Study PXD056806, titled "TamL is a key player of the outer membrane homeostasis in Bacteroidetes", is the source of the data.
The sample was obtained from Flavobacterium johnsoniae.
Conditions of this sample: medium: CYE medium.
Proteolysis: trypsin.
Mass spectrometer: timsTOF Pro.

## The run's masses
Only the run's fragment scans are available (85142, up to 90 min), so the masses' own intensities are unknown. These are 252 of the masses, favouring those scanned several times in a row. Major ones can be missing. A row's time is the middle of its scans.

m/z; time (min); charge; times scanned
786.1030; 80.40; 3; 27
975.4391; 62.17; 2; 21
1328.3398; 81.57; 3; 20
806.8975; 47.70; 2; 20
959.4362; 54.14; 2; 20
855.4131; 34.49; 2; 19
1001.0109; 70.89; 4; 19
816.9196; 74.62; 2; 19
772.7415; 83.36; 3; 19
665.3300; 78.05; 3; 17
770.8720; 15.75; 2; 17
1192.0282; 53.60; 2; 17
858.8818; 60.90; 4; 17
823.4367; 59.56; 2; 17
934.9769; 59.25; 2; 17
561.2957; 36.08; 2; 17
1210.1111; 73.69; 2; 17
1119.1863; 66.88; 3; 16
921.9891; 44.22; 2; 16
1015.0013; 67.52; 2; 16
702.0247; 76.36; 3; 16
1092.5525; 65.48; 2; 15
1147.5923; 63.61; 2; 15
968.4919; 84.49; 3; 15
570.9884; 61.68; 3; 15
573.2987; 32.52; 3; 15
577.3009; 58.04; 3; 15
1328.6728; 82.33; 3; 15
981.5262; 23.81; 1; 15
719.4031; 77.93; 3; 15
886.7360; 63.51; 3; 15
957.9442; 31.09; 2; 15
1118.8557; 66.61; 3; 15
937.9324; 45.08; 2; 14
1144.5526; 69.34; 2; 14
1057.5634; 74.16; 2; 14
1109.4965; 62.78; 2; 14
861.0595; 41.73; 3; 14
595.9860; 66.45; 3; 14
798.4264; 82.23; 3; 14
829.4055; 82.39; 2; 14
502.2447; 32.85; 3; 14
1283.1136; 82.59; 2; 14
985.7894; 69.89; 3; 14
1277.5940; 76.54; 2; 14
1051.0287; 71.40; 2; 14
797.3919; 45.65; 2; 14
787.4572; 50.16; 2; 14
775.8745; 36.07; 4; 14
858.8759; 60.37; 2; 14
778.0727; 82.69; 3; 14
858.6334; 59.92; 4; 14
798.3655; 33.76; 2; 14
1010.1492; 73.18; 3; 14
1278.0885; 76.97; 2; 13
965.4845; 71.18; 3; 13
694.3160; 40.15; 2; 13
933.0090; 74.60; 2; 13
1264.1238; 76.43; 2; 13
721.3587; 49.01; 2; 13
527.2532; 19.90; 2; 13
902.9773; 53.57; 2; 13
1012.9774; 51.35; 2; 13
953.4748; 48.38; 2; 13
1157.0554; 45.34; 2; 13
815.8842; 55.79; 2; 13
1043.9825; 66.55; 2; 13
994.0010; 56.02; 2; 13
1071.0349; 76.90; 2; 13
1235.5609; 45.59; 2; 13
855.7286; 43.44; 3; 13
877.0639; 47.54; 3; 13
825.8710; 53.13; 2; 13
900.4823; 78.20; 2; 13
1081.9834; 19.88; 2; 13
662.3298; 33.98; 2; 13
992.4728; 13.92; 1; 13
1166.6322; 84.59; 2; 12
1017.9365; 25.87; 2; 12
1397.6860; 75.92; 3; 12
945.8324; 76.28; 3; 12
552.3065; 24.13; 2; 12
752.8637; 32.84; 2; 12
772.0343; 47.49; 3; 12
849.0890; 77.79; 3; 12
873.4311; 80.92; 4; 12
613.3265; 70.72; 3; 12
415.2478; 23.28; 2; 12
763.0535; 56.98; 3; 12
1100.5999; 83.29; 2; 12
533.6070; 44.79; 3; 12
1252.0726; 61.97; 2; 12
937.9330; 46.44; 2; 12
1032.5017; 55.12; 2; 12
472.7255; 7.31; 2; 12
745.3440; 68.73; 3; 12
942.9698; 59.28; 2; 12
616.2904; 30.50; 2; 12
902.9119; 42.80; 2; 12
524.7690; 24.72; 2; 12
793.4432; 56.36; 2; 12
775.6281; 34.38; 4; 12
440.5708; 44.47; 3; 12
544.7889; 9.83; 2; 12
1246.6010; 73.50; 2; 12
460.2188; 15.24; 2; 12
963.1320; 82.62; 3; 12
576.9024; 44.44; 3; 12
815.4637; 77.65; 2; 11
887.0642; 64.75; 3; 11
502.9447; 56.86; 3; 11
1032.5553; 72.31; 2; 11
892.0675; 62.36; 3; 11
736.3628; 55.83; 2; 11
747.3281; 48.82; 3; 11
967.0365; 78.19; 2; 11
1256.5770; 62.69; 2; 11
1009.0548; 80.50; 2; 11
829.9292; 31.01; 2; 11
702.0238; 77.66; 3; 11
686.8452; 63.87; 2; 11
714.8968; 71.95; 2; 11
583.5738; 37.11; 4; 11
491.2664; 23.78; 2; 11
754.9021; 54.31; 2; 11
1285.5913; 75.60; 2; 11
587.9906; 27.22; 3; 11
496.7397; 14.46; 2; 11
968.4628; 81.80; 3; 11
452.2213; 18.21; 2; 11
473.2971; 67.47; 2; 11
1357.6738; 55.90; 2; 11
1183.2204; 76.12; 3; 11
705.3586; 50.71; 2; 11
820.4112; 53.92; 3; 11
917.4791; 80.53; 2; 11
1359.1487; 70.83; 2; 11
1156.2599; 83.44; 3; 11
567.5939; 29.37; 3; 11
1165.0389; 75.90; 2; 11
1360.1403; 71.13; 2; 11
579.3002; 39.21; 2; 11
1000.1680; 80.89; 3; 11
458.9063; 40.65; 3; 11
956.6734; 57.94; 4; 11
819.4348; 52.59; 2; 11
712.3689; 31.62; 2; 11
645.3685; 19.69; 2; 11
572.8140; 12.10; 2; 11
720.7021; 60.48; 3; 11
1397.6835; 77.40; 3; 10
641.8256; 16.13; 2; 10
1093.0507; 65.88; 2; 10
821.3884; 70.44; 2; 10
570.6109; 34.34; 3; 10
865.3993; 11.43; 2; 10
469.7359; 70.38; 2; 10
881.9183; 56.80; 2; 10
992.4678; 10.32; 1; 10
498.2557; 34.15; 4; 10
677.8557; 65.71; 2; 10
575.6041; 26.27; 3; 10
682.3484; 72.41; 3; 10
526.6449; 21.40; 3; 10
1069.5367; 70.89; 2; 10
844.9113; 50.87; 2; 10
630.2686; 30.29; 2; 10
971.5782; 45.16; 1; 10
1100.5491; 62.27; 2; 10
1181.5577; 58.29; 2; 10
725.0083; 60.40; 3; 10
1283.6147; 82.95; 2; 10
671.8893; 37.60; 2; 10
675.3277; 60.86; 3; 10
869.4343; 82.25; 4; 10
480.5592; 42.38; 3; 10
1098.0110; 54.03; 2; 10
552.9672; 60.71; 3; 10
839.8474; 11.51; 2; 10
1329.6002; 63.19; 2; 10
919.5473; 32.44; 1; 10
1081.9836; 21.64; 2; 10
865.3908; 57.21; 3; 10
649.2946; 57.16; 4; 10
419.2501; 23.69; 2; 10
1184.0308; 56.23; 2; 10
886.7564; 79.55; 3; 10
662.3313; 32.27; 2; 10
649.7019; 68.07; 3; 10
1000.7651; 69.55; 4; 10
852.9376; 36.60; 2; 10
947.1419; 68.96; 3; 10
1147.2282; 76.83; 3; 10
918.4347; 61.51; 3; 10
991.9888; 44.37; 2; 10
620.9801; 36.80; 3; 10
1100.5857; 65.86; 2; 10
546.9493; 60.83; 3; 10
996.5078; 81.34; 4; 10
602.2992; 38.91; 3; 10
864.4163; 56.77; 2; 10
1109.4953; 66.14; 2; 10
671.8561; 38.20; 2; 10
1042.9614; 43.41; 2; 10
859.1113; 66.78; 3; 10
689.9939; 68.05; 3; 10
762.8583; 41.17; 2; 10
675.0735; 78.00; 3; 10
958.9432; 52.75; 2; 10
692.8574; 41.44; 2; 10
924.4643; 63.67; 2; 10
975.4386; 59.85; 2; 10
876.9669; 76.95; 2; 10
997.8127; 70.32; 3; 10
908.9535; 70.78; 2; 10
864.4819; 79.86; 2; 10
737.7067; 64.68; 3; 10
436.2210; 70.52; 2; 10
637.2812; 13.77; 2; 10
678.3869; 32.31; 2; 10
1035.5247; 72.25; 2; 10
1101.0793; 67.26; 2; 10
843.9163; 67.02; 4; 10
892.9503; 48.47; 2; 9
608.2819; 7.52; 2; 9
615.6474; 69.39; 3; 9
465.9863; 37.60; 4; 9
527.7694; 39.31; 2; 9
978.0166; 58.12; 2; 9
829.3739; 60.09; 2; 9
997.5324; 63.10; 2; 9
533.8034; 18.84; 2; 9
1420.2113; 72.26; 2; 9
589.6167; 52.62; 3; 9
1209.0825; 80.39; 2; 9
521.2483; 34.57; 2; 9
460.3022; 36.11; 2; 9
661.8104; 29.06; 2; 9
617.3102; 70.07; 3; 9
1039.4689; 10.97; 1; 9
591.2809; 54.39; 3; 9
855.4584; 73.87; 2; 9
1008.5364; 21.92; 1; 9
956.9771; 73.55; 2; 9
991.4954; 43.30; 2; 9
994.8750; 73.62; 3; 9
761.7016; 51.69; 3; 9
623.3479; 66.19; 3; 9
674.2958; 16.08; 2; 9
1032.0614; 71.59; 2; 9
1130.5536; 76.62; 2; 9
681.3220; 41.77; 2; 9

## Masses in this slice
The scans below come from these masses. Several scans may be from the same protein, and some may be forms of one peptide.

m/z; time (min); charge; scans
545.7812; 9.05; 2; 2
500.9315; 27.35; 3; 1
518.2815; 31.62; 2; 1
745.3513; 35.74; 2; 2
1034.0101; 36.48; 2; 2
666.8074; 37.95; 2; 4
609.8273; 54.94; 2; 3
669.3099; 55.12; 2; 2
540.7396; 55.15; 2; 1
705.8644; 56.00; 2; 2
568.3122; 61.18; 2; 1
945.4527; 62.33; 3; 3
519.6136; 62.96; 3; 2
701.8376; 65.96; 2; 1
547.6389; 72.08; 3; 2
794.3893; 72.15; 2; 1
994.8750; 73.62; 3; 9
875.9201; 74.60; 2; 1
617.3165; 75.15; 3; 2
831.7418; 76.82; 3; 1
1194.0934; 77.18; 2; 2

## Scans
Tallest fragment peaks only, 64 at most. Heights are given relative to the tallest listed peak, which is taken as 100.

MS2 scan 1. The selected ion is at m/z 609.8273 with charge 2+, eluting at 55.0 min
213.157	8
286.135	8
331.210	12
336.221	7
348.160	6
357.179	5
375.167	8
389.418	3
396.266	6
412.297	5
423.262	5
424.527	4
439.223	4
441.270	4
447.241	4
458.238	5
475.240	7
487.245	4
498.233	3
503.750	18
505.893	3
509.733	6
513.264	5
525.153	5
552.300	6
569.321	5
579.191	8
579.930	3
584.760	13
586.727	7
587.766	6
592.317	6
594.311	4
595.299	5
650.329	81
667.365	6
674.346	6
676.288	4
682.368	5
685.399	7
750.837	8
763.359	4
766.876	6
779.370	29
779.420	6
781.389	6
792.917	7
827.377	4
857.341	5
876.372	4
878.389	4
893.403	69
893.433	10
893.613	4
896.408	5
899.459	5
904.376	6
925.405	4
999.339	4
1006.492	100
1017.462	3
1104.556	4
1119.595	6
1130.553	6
Peak identities:
331.210 → y3 +GVR
650.329 → y6 +GFN(deam)
779.370 → y7 +E
893.403 → y8 +N
1006.492 → y9 +L
503.750 → y9^2
1119.595 → y10 +L
213.157 → b2 +VL
569.321 → b5 +LNE
876.372 → y8-NH3
423.262 → b4-NH3
552.300 → b5-NH3
357.179 → internal LNE
Rank 1: VLLNEGFN(deam)GVR
Reliability: good
Source protein: Anaerobic ribonucleoside-triphosphate reductase (Fjoh_4058, A5FCK4)

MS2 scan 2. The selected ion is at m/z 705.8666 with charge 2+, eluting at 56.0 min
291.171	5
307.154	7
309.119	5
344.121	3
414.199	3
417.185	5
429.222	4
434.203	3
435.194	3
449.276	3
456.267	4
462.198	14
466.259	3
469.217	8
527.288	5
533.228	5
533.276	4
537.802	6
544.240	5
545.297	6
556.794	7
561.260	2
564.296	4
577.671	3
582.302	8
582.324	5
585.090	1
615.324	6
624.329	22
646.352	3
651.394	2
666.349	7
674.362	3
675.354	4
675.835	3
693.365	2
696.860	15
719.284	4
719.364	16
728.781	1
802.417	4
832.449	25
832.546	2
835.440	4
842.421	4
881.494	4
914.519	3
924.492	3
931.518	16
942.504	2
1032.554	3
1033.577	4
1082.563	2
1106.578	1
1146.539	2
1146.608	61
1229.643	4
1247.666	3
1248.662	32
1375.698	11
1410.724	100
Peak identities:
469.217 → y3 +YMR
582.302 → y4 +L
719.364 → y5 +H
832.449 → y6 +L
931.518 → y7 +V
466.259 → y7^2
1032.554 → y8 +T
545.297 → y9^2 +G
1146.608 → y10 +G
1247.666 → y11 +T
624.329 → y11^2
942.504 → b9
564.296 → y4-H2O
1229.643 → y11-H2O
615.324 → y11-H2O^2
462.198 → b5-H2O
561.260 → b6-H2O
924.492 → b9-H2O
696.860 → parent-H2O^2
1410.724 → parent
Rank 1: YTGGTVLHLYMR
Reliability: firm
Source protein: Anaerobic ribonucleoside-triphosphate reductase (Fjoh_4058, A5FCK4)

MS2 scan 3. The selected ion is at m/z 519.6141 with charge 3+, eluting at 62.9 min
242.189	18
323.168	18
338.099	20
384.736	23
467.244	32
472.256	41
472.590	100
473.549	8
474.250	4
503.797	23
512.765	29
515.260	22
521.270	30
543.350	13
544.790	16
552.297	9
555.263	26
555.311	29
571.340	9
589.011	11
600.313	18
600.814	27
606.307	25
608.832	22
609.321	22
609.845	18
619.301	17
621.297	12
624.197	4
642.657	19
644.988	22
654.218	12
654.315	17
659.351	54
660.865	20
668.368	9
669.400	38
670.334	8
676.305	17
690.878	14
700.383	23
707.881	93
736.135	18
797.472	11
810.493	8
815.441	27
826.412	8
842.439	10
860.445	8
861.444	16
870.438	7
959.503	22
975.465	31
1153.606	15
Peak identities:
619.301 → y5
860.445 → y7 +LQ
975.465 → y8 +D
552.297 → y9^2 +K
608.832 → y10^2 +L
659.351 → y11^2 +T
707.881 → y12^2 +P
472.256 → y12^3
842.439 → y7-H2O
600.313 → y10-NH3^2
323.168 → b4-H2O
555.311 → internal PTLKD
Rank 1: AAPTLKDLQDELSR
Reliability: firm
Source protein: Kelch repeat-containing protein (Fjoh_1953, A5FII9)

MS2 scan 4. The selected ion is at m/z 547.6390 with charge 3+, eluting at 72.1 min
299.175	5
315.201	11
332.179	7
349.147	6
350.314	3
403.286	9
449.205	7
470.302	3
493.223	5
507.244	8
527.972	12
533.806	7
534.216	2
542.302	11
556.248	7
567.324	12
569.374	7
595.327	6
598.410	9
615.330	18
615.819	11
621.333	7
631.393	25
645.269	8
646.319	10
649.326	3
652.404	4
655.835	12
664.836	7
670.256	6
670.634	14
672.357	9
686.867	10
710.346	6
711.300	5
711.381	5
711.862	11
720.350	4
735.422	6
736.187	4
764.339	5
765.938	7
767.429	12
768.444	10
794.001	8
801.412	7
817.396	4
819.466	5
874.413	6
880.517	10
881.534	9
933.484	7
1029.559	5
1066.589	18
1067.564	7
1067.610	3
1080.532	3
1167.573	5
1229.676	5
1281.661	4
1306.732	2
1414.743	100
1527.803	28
Peak identities:
652.404 → y5
767.429 → y6 +D
880.517 → y7 +L
1066.589 → y8 +W
533.806 → y8^2
1229.676 → y9 +Y
615.330 → y9^2
672.357 → y10^2 +N
1414.743 → y11 +A
1527.803 → y12 +I
299.175 → internal IAN
470.302 → internal LDKI
Rank 1: IIANYWLDKIYTK
Reliability: firm
Source protein: Anaerobic ribonucleoside-triphosphate reductase (Fjoh_4058, A5FCK4)

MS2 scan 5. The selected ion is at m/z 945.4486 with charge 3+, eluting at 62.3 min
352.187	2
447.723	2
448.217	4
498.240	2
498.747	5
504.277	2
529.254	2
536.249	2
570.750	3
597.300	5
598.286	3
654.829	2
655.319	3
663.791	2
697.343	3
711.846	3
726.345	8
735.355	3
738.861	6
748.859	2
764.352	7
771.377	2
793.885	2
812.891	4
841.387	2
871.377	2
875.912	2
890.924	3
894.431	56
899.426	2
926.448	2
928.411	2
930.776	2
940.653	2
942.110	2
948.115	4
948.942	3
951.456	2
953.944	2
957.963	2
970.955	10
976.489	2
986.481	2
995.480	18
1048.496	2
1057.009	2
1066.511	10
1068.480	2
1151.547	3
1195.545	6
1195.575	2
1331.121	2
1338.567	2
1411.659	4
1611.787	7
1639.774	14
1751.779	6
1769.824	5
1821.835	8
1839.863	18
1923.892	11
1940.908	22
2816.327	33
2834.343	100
Peak identities:
597.300 → y5
726.345 → y6 +E
894.431 → y8 +PA
447.723 → y8^2
995.480 → y9 +T
498.240 → y9^2
1066.511 → y10 +A
1195.545 → y11 +E
598.286 → y11^2
654.829 → y12^2 +L
711.846 → y13^2 +N
536.249 → b4
735.355 → b6 +QA
1639.774 → b14
1839.863 → b16 +EA
1940.908 → b17 +T
970.955 → b17^2
1048.496 → y10-H2O
926.448 → y17-H2O^2
1751.779 → b15-NH3
875.912 → b15-H2O^2
1821.835 → b16-H2O
1923.892 → b17-NH3
1611.787 → a14
2834.343 → parent
448.217 → internal GNLY
Rank 1: MKEFQAETGNLYNLEATPAEGTTYR
Reliability: good
Source protein: Anaerobic ribonucleoside-triphosphate reductase (Fjoh_4058, A5FCK4)

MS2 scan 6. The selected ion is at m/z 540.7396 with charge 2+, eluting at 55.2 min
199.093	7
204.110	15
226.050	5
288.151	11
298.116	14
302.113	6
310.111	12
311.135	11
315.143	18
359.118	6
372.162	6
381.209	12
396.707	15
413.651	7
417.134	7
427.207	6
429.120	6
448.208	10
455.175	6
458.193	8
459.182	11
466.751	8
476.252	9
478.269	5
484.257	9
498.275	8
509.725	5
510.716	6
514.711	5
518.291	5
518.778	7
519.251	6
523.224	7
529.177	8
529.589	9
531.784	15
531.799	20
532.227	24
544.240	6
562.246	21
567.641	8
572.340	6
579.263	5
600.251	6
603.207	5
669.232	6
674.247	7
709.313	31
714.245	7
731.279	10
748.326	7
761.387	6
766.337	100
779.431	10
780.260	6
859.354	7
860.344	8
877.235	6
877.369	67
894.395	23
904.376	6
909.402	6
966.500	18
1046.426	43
Peak identities:
448.208 → y4
562.246 → y5 +N
709.313 → y6 +F
766.337 → y7 +G
894.395 → y8 +Q
315.143 → b2 +WQ
372.162 → b3 +G
544.240 → y5-H2O
748.326 → y7-H2O
877.369 → y8-NH3
298.116 → b2-NH3
731.279 → b6-NH3
532.227 → parent-NH3^2
359.118 → internal NDE
Rank 1: WQGFNDEGK
Reliability: firm
Source protein: Hypothetical lipoprotein (Fjoh_0405, A5FMX3)

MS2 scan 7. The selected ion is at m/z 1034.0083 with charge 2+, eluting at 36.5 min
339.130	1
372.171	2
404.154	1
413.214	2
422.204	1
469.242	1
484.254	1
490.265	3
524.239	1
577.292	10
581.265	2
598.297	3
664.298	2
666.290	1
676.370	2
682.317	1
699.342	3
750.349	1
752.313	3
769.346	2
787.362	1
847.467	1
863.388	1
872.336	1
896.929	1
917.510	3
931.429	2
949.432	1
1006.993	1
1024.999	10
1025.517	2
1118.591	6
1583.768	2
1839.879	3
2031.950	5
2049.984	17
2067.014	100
Peak identities:
490.265 → y5
577.292 → y6 +S
676.370 → y7 +V
917.510 → y10 +AGL
1118.591 → y12 +SN
1583.768 → y16
1839.879 → y19 +ANA
413.214 → b4
484.254 → b5 +A
598.297 → b6 +N
699.342 → b7 +T
949.432 → b9 +SY
581.265 → b6-NH3
682.317 → b7-NH3
769.346 → b8-NH3
931.429 → b9-H2O
1024.999 → parent-H2O^2
2067.014 → parent
Rank 1: INANANTSYSNAGLVSNTAGK
Reliability: firm
Source protein: Anaerobic ribonucleoside-triphosphate reductase (Fjoh_4058, A5FCK4)

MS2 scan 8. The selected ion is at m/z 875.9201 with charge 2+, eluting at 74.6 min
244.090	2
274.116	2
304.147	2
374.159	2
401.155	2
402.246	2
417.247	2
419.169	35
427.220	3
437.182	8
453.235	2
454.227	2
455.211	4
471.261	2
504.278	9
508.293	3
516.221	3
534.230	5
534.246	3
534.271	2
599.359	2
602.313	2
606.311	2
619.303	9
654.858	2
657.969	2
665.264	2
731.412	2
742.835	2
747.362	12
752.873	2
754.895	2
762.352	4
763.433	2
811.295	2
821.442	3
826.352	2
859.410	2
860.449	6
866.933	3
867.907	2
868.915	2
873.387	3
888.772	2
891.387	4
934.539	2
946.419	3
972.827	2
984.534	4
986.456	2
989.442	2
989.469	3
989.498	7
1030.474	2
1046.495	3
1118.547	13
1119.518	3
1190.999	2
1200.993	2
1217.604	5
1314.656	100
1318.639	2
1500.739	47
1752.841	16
Peak identities:
417.247 → y3 +IER
504.278 → y4 +S
619.303 → y5 +D
747.362 → y6 +Q
860.449 → y7 +I
989.498 → y8 +E
1118.547 → y9 +E
1217.604 → y10 +V
1314.656 → y11 +P
1500.739 → y12 +W
437.182 → b3 +YSW
534.230 → b4 +P
762.352 → b6 +VE
891.387 → b7 +E
419.169 → b3-H2O
516.221 → b4-H2O
873.387 → b7-H2O
986.456 → b8-H2O
455.211 → internal PVEE
Rank 1: YSWPVEEIQDSIER
Reliability: firm
Source protein: Anaerobic ribonucleoside-triphosphate reductase (Fjoh_4058, A5FCK4)

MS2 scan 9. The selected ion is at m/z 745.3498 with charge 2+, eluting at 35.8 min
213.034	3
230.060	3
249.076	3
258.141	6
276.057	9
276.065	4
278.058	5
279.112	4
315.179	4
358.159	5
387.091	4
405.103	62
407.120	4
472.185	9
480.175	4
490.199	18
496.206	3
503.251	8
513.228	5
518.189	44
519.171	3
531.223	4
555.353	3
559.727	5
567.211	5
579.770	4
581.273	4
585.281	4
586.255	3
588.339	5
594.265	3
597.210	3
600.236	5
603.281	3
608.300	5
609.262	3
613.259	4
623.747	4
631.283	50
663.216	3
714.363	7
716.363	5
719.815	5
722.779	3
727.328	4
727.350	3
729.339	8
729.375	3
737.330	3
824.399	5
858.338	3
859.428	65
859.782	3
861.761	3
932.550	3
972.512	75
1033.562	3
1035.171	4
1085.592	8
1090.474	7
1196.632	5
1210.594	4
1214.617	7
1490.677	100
Peak identities:
503.251 → y4
859.428 → y7 +LNE
972.512 → y8 +L
1085.592 → y9 +I
1214.617 → y10 +E
276.065 → b2 +C(cam)D
405.103 → b3 +E
518.189 → b4 +I
631.283 → b5 +L
258.141 → y2-NH3
1196.632 → y10-H2O
387.091 → b3-H2O
613.259 → b5-H2O
603.281 → a5
358.159 → internal DEI
Rank 1: C(cam)DEILLNENNQK
Reliability: good
Source protein: Anaerobic ribonucleoside-triphosphate reductase (Fjoh_4058, A5FCK4)

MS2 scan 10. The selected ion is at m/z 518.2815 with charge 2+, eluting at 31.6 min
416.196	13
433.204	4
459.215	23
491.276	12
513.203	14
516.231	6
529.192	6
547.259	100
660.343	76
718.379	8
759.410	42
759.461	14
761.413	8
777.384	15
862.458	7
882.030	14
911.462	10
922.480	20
Peak identities:
547.259 → y6
660.343 → y7 +I
759.410 → y8 +V
922.480 → y9 +Y
416.196 → y4-NH3
Rank 1: IYVIGGNGSR
Reliability: good
Source protein: Kelch repeat-containing protein (Fjoh_1953, A5FII9)

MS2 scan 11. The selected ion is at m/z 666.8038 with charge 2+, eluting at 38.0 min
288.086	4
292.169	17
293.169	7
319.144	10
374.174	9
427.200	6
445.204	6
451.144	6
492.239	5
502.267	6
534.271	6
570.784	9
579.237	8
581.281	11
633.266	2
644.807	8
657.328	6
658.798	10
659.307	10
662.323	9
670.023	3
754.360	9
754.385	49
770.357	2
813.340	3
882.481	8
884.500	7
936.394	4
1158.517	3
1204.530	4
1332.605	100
Peak identities:
657.328 → y5
754.385 → y6 +P
882.481 → y7 +K
288.086 → b3 +N(deam)GD
451.144 → b4 +Y
579.237 → b5 +K
292.169 → y2-H2O
374.174 → internal PFE
502.267 → internal KPFE
Rank 1: N(deam)GDYKPFEAYK
Reliability: tentative
Source protein: Anaerobic ribonucleoside-triphosphate reductase (Fjoh_4058, A5FCK4), if the peptide is right

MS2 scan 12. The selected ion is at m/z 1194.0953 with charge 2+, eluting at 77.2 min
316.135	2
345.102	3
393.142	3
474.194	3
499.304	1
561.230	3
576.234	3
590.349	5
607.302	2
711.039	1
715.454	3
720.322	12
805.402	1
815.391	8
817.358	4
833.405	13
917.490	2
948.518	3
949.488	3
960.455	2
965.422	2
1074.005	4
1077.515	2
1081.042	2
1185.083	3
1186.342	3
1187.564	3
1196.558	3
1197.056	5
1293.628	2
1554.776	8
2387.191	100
Peak identities:
590.349 → y6
1554.776 → y14
720.322 → b6
833.405 → b7 +L
1077.515 → b9 +PF
1293.628 → y12-NH3
815.391 → b7-H2O
1185.083 → parent-H2O^2
2387.191 → parent
345.102 → internal DNN(deam)
393.142 → internal NN(deam)Y
Rank 1: LDNN(deam)YVLPFNTFTQEGVTVSK
Reliability: tentative
Lower-ranked matches: LDN(deam)NYVLPFNTFTQEGVTVSK (tentative)
Source protein: Hypothetical lipoprotein (Fjoh_0405, A5FMX3)

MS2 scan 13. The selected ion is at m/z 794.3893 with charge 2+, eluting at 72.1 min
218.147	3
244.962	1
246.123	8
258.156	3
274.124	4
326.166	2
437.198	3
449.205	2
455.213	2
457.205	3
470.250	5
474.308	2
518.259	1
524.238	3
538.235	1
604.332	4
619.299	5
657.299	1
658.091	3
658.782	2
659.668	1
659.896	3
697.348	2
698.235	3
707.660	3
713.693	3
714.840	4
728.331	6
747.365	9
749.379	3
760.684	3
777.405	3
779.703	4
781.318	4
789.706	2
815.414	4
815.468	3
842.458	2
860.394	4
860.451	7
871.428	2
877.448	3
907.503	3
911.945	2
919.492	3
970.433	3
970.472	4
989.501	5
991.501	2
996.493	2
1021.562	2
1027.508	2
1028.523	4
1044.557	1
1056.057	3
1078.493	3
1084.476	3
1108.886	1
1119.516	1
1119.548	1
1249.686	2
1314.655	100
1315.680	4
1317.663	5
Compared with scan 8, the neutral mass is about 163.06 Da lighter. Recurring here: that scan's y5, y6, y7, y8 and y11. Shifted by that mass: scan 8's b7 to 728.331 (b6 here).
Peak identities:
619.299 → y5
747.365 → y6 +Q
860.451 → y7 +I
989.501 → y8 +E
1314.655 → y11 +PVE
728.331 → b6
1084.476 → b9 +IQD
246.123 → a2
455.213 → internal PVEE
Rank 1: SWPVEEIQDSIER
Reliability: firm
Source protein: Anaerobic ribonucleoside-triphosphate reductase (Fjoh_4058, A5FCK4)

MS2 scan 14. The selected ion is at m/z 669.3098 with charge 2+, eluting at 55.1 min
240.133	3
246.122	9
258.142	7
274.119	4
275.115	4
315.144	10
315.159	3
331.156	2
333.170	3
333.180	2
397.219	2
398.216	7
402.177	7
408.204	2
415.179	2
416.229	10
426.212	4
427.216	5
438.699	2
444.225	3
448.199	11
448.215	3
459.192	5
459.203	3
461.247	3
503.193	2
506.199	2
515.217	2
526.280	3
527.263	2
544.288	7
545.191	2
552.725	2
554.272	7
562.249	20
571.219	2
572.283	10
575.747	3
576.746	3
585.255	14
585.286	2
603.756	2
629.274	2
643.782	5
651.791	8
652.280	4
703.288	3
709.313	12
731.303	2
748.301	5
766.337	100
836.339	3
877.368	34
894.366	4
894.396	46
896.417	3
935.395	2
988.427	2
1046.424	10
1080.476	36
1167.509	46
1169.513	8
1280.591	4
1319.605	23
Against scan 6, the neutral mass is about 257.14 Da heavier. Shared peaks include that scan's y5, y6, y7 and y8. Moved by the same mass: that scan's b2 to 572.283 (b5 here).
Peak identities:
333.180 → y3 +EGK
562.249 → y5 +ND
709.313 → y6 +F
766.337 → y7 +G
894.396 → y8 +Q
1080.476 → y9 +W
1167.509 → y10 +S
1280.591 → y11 +I
258.142 → b3 +GIS
444.225 → b4 +W
572.283 → b5 +Q
877.368 → y8-NH3
438.699 → y8-H2O^2
575.747 → y10-NH3^2
240.133 → b3-H2O
426.212 → b4-H2O
554.272 → b5-H2O
416.229 → a4
544.288 → a5
246.122 → internal SW-CO
274.119 → internal SW
315.144 → internal WQ
402.177 → internal SWQ
Rank 1: GISWQGFNDEGK
Reliability: firm
Source protein: Hypothetical lipoprotein (Fjoh_0405, A5FMX3)

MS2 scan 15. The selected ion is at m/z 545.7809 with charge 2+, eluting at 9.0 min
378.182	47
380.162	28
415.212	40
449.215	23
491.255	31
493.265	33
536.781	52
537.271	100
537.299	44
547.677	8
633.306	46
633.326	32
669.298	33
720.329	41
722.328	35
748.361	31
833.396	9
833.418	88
Peak identities:
378.182 → y3 +AC(cam)K
449.215 → y4 +A
633.306 → y6 +SP
720.329 → y7 +S
833.418 → y8 +I
536.781 → parent-H2O^2
537.271 → parent-NH3^2
Rank 1: EKISSPAAC(cam)K
Reliability: firm
Source protein: Anaerobic ribonucleoside-triphosphate reductase (Fjoh_4058, A5FCK4)

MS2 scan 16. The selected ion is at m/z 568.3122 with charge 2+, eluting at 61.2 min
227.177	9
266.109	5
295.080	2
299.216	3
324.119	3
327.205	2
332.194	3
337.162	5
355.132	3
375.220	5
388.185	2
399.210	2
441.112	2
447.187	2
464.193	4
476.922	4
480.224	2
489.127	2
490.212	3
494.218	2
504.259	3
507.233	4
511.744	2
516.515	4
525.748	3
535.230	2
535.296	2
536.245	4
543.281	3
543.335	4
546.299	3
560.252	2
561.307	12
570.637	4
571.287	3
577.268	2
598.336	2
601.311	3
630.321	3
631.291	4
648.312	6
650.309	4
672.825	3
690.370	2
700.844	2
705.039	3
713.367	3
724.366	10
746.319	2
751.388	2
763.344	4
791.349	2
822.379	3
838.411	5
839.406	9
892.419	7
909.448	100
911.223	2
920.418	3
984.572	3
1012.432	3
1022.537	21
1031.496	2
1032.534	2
Against scan 4, this peptide measures about 505.29 Da lighter. Moved by the same mass: scan 4's y8 to 561.307 (y4 here), y11 to 909.448 (y7 here), y12 to 1022.537 (y8 here).
Peak identities:
375.220 → y3 +LDK
561.307 → y4 +W
724.366 → y5 +Y
838.411 → y6 +N
909.448 → y7 +A
1022.537 → y8 +I
227.177 → b2 +II
892.419 → y7-NH3
464.193 → internal NYW
535.230 → internal ANYW
Rank 1: IIANYWLDK
Reliability: firm
Source protein: Anaerobic ribonucleoside-triphosphate reductase (Fjoh_4058, A5FCK4)

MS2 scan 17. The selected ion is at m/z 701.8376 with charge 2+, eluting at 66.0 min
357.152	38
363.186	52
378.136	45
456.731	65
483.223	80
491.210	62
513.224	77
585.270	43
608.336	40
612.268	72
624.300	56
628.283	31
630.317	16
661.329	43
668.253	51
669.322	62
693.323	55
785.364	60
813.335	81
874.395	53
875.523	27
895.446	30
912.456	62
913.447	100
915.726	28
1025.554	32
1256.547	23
Peak identities: nothing assigned
Rank 1: none found

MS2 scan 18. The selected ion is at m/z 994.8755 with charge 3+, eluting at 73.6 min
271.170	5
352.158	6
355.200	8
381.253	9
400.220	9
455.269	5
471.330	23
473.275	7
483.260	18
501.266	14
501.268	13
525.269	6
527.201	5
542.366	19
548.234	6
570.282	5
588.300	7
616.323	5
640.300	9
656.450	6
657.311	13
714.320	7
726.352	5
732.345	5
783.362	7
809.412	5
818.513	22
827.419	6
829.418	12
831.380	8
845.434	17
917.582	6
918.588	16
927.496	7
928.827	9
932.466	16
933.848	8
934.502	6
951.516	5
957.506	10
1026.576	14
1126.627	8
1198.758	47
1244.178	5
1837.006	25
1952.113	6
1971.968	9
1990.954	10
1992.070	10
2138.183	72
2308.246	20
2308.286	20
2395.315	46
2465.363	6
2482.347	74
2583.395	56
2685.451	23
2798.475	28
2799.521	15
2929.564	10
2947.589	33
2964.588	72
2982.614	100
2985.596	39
Peak identities:
471.330 → y4
542.366 → y5 +A
818.513 → y7 +YI
917.582 → y8 +V
1198.758 → y11 +PAL
1837.006 → y17
2138.183 → y20 +STI
2308.286 → y22 +GI
2395.315 → y23 +S
2482.347 → y24 +S
2583.395 → y25 +T
2798.475 → y27 +NT
400.220 → b4
501.266 → b5 +T
588.300 → b6 +S
732.345 → b8 +SG
845.434 → b9 +I
932.466 → b10 +S
483.260 → b5-H2O
570.282 → b6-H2O
827.419 → b9-H2O
473.275 → a5
2982.614 → parent
381.253 → internal PALV
Rank 1: LANTTSSGISTITYGDTTPALVYIAPVKK
Reliability: firm
Source protein: Hypothetical lipoprotein (Fjoh_0405, A5FMX3)

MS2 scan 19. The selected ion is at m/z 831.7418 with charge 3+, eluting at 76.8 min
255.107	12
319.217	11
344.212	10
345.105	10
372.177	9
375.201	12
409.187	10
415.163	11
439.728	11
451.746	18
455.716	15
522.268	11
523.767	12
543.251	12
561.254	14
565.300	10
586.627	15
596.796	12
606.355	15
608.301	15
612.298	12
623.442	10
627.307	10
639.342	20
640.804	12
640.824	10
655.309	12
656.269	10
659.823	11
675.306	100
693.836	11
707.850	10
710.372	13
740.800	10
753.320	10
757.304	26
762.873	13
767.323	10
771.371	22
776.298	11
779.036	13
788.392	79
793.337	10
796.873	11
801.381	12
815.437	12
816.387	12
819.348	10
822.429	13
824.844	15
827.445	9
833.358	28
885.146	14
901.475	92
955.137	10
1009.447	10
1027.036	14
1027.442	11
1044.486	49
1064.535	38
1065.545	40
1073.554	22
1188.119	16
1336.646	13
Peak identities:
561.254 → y5
675.306 → y6 +N
788.392 → y7 +L
901.475 → y8 +I
1064.535 → y9 +Y
596.796 → y10^2 +Q
1336.646 → y12 +GS
655.309 → b6
1044.486 → b9 +QNF
543.251 → y5-H2O
771.371 → y7-NH3
523.767 → y9-H2O^2
659.823 → y12-H2O^2
1027.442 → b9-NH3
375.201 → internal NFI
1065.545 → y9 M+1
Rank 1: IGSSYFQNFIGSQYILNENGNK
Reliability: good
Source protein: Anaerobic ribonucleoside-triphosphate reductase (Fjoh_4058, A5FCK4)

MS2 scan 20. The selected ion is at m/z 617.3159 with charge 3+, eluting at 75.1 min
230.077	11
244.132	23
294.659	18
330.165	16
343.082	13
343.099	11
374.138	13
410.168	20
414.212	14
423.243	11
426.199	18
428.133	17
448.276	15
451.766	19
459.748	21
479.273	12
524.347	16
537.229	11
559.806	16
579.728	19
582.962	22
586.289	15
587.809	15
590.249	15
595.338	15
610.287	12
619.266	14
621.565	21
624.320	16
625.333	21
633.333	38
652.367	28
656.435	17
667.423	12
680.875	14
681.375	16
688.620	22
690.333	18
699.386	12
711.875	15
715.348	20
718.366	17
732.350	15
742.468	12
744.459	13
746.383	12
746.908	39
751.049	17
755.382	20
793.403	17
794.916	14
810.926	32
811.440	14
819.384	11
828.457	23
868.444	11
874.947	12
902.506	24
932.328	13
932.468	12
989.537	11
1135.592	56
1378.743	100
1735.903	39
Peak identities:
448.276 → y4
595.338 → y5 +F
652.367 → y6 +G
902.506 → y8 +HI
451.766 → y8^2
989.537 → y9 +S
633.333 → y11^2 +EF
1378.743 → y12 +L
810.926 → y14^2 +EI
1735.903 → y15 +D
868.444 → y15^2
230.077 → b2 +ND
559.806 → y10-H2O^2
624.320 → y11-H2O^2
680.875 → y12-H2O^2
681.375 → y12-H2O^2 M+1
Rank 1: NDEILEFSHIGFTSLK
Reliability: firm
Source protein: Kelch repeat-containing protein (Fjoh_1953, A5FII9)

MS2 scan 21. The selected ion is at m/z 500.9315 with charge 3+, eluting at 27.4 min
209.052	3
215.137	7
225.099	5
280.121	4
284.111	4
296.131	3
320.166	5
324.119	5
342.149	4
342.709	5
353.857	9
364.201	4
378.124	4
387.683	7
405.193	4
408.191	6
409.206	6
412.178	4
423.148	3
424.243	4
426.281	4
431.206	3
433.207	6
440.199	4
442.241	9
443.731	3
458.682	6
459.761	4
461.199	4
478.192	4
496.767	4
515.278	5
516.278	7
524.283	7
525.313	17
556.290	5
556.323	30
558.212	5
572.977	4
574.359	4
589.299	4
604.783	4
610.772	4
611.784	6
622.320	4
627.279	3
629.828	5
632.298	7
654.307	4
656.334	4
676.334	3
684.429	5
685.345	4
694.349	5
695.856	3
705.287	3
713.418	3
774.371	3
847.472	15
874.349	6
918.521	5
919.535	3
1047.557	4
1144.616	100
Peak identities:
556.323 → y5
684.429 → y6 +K
342.709 → y6^2
847.472 → y7 +Y
424.243 → y7^2
918.521 → y8 +A
459.761 → y8^2
1047.557 → y9 +E
524.283 → y9^2
1144.616 → y10 +P
629.828 → y11^2 +N
694.349 → y12^2 +E
654.307 → b6
442.241 → y4-NH3
515.278 → y9-H2O^2
685.345 → y12-H2O^2
215.137 → a2
589.299 → internal PEAYK
Rank 1: IENPEAYKPNAVR
Reliability: firm
Source protein: Anaerobic ribonucleoside-triphosphate reductase (Fjoh_4058, A5FCK4)

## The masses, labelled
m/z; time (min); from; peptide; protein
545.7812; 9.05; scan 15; EKISSPAAC(cam)K; Anaerobic ribonucleoside-triphosphate reductase (A5FCK4)
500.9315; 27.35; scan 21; IENPEAYKPNAVR; Anaerobic ribonucleoside-triphosphate reductase (A5FCK4)
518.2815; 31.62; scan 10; IYVIGGNGSR; Kelch repeat-containing protein (A5FII9)
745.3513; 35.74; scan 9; C(cam)DEILLNENNQK; Anaerobic ribonucleoside-triphosphate reductase (A5FCK4)
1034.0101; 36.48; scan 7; INANANTSYSNAGLVSNTAGK; Anaerobic ribonucleoside-triphosphate reductase (A5FCK4)
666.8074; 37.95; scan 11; N(deam)GDYKPFEAYK (only a guess); Anaerobic ribonucleoside-triphosphate reductase (A5FCK4), if the peptide is right
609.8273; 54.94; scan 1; VLLNEGFN(deam)GVR; Anaerobic ribonucleoside-triphosphate reductase (A5FCK4)
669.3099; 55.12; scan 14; GISWQGFNDEGK; Hypothetical lipoprotein (A5FMX3)
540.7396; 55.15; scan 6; WQGFNDEGK; Hypothetical lipoprotein (A5FMX3)
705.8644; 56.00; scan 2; YTGGTVLHLYMR; Anaerobic ribonucleoside-triphosphate reductase (A5FCK4)
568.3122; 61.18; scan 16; IIANYWLDK; Anaerobic ribonucleoside-triphosphate reductase (A5FCK4)
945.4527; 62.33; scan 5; MKEFQAETGNLYNLEATPAEGTTYR; Anaerobic ribonucleoside-triphosphate reductase (A5FCK4)
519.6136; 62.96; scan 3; AAPTLKDLQDELSR; Kelch repeat-containing protein (A5FII9)
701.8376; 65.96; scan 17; unknown; -
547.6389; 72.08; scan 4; IIANYWLDKIYTK; Anaerobic ribonucleoside-triphosphate reductase (A5FCK4)
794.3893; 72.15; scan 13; SWPVEEIQDSIER; Anaerobic ribonucleoside-triphosphate reductase (A5FCK4)
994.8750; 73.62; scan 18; LANTTSSGISTITYGDTTPALVYIAPVKK; Hypothetical lipoprotein (A5FMX3)
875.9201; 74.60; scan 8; YSWPVEEIQDSIER; Anaerobic ribonucleoside-triphosphate reductase (A5FCK4)
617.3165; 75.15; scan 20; NDEILEFSHIGFTSLK; Kelch repeat-containing protein (A5FII9)
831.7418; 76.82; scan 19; IGSSYFQNFIGSQYILNENGNK; Anaerobic ribonucleoside-triphosphate reductase (A5FCK4)
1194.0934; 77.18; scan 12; LDNN(deam)YVLPFNTFTQEGVTVSK (site uncertain); Hypothetical lipoprotein (A5FMX3)

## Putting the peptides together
- Scans 1, 2, 4, 5, 7, 8, 9, 13, 15, 16, 19 and 21: 12 peptides of Anaerobic ribonucleoside-triphosphate reductase (Fjoh_4058, A5FCK4). These scans cover residues 51-64, 119-152, 182-192, 379-413, 551-575, 626-647 and 687-698 of its 707 residues. Scan 11 may belong here too.
- Scans 3, 10 and 20: 3 peptides of Kelch repeat-containing protein (Fjoh_1953, A5FII9). These scans cover residues 66-81, 144-153 and 166-179 of its 460 residues.
- Scans 6, 12, 14 and 18: 4 peptides of Hypothetical lipoprotein (Fjoh_0405, A5FMX3). These scans cover residues 46-66 and 152-192 of its 272 residues.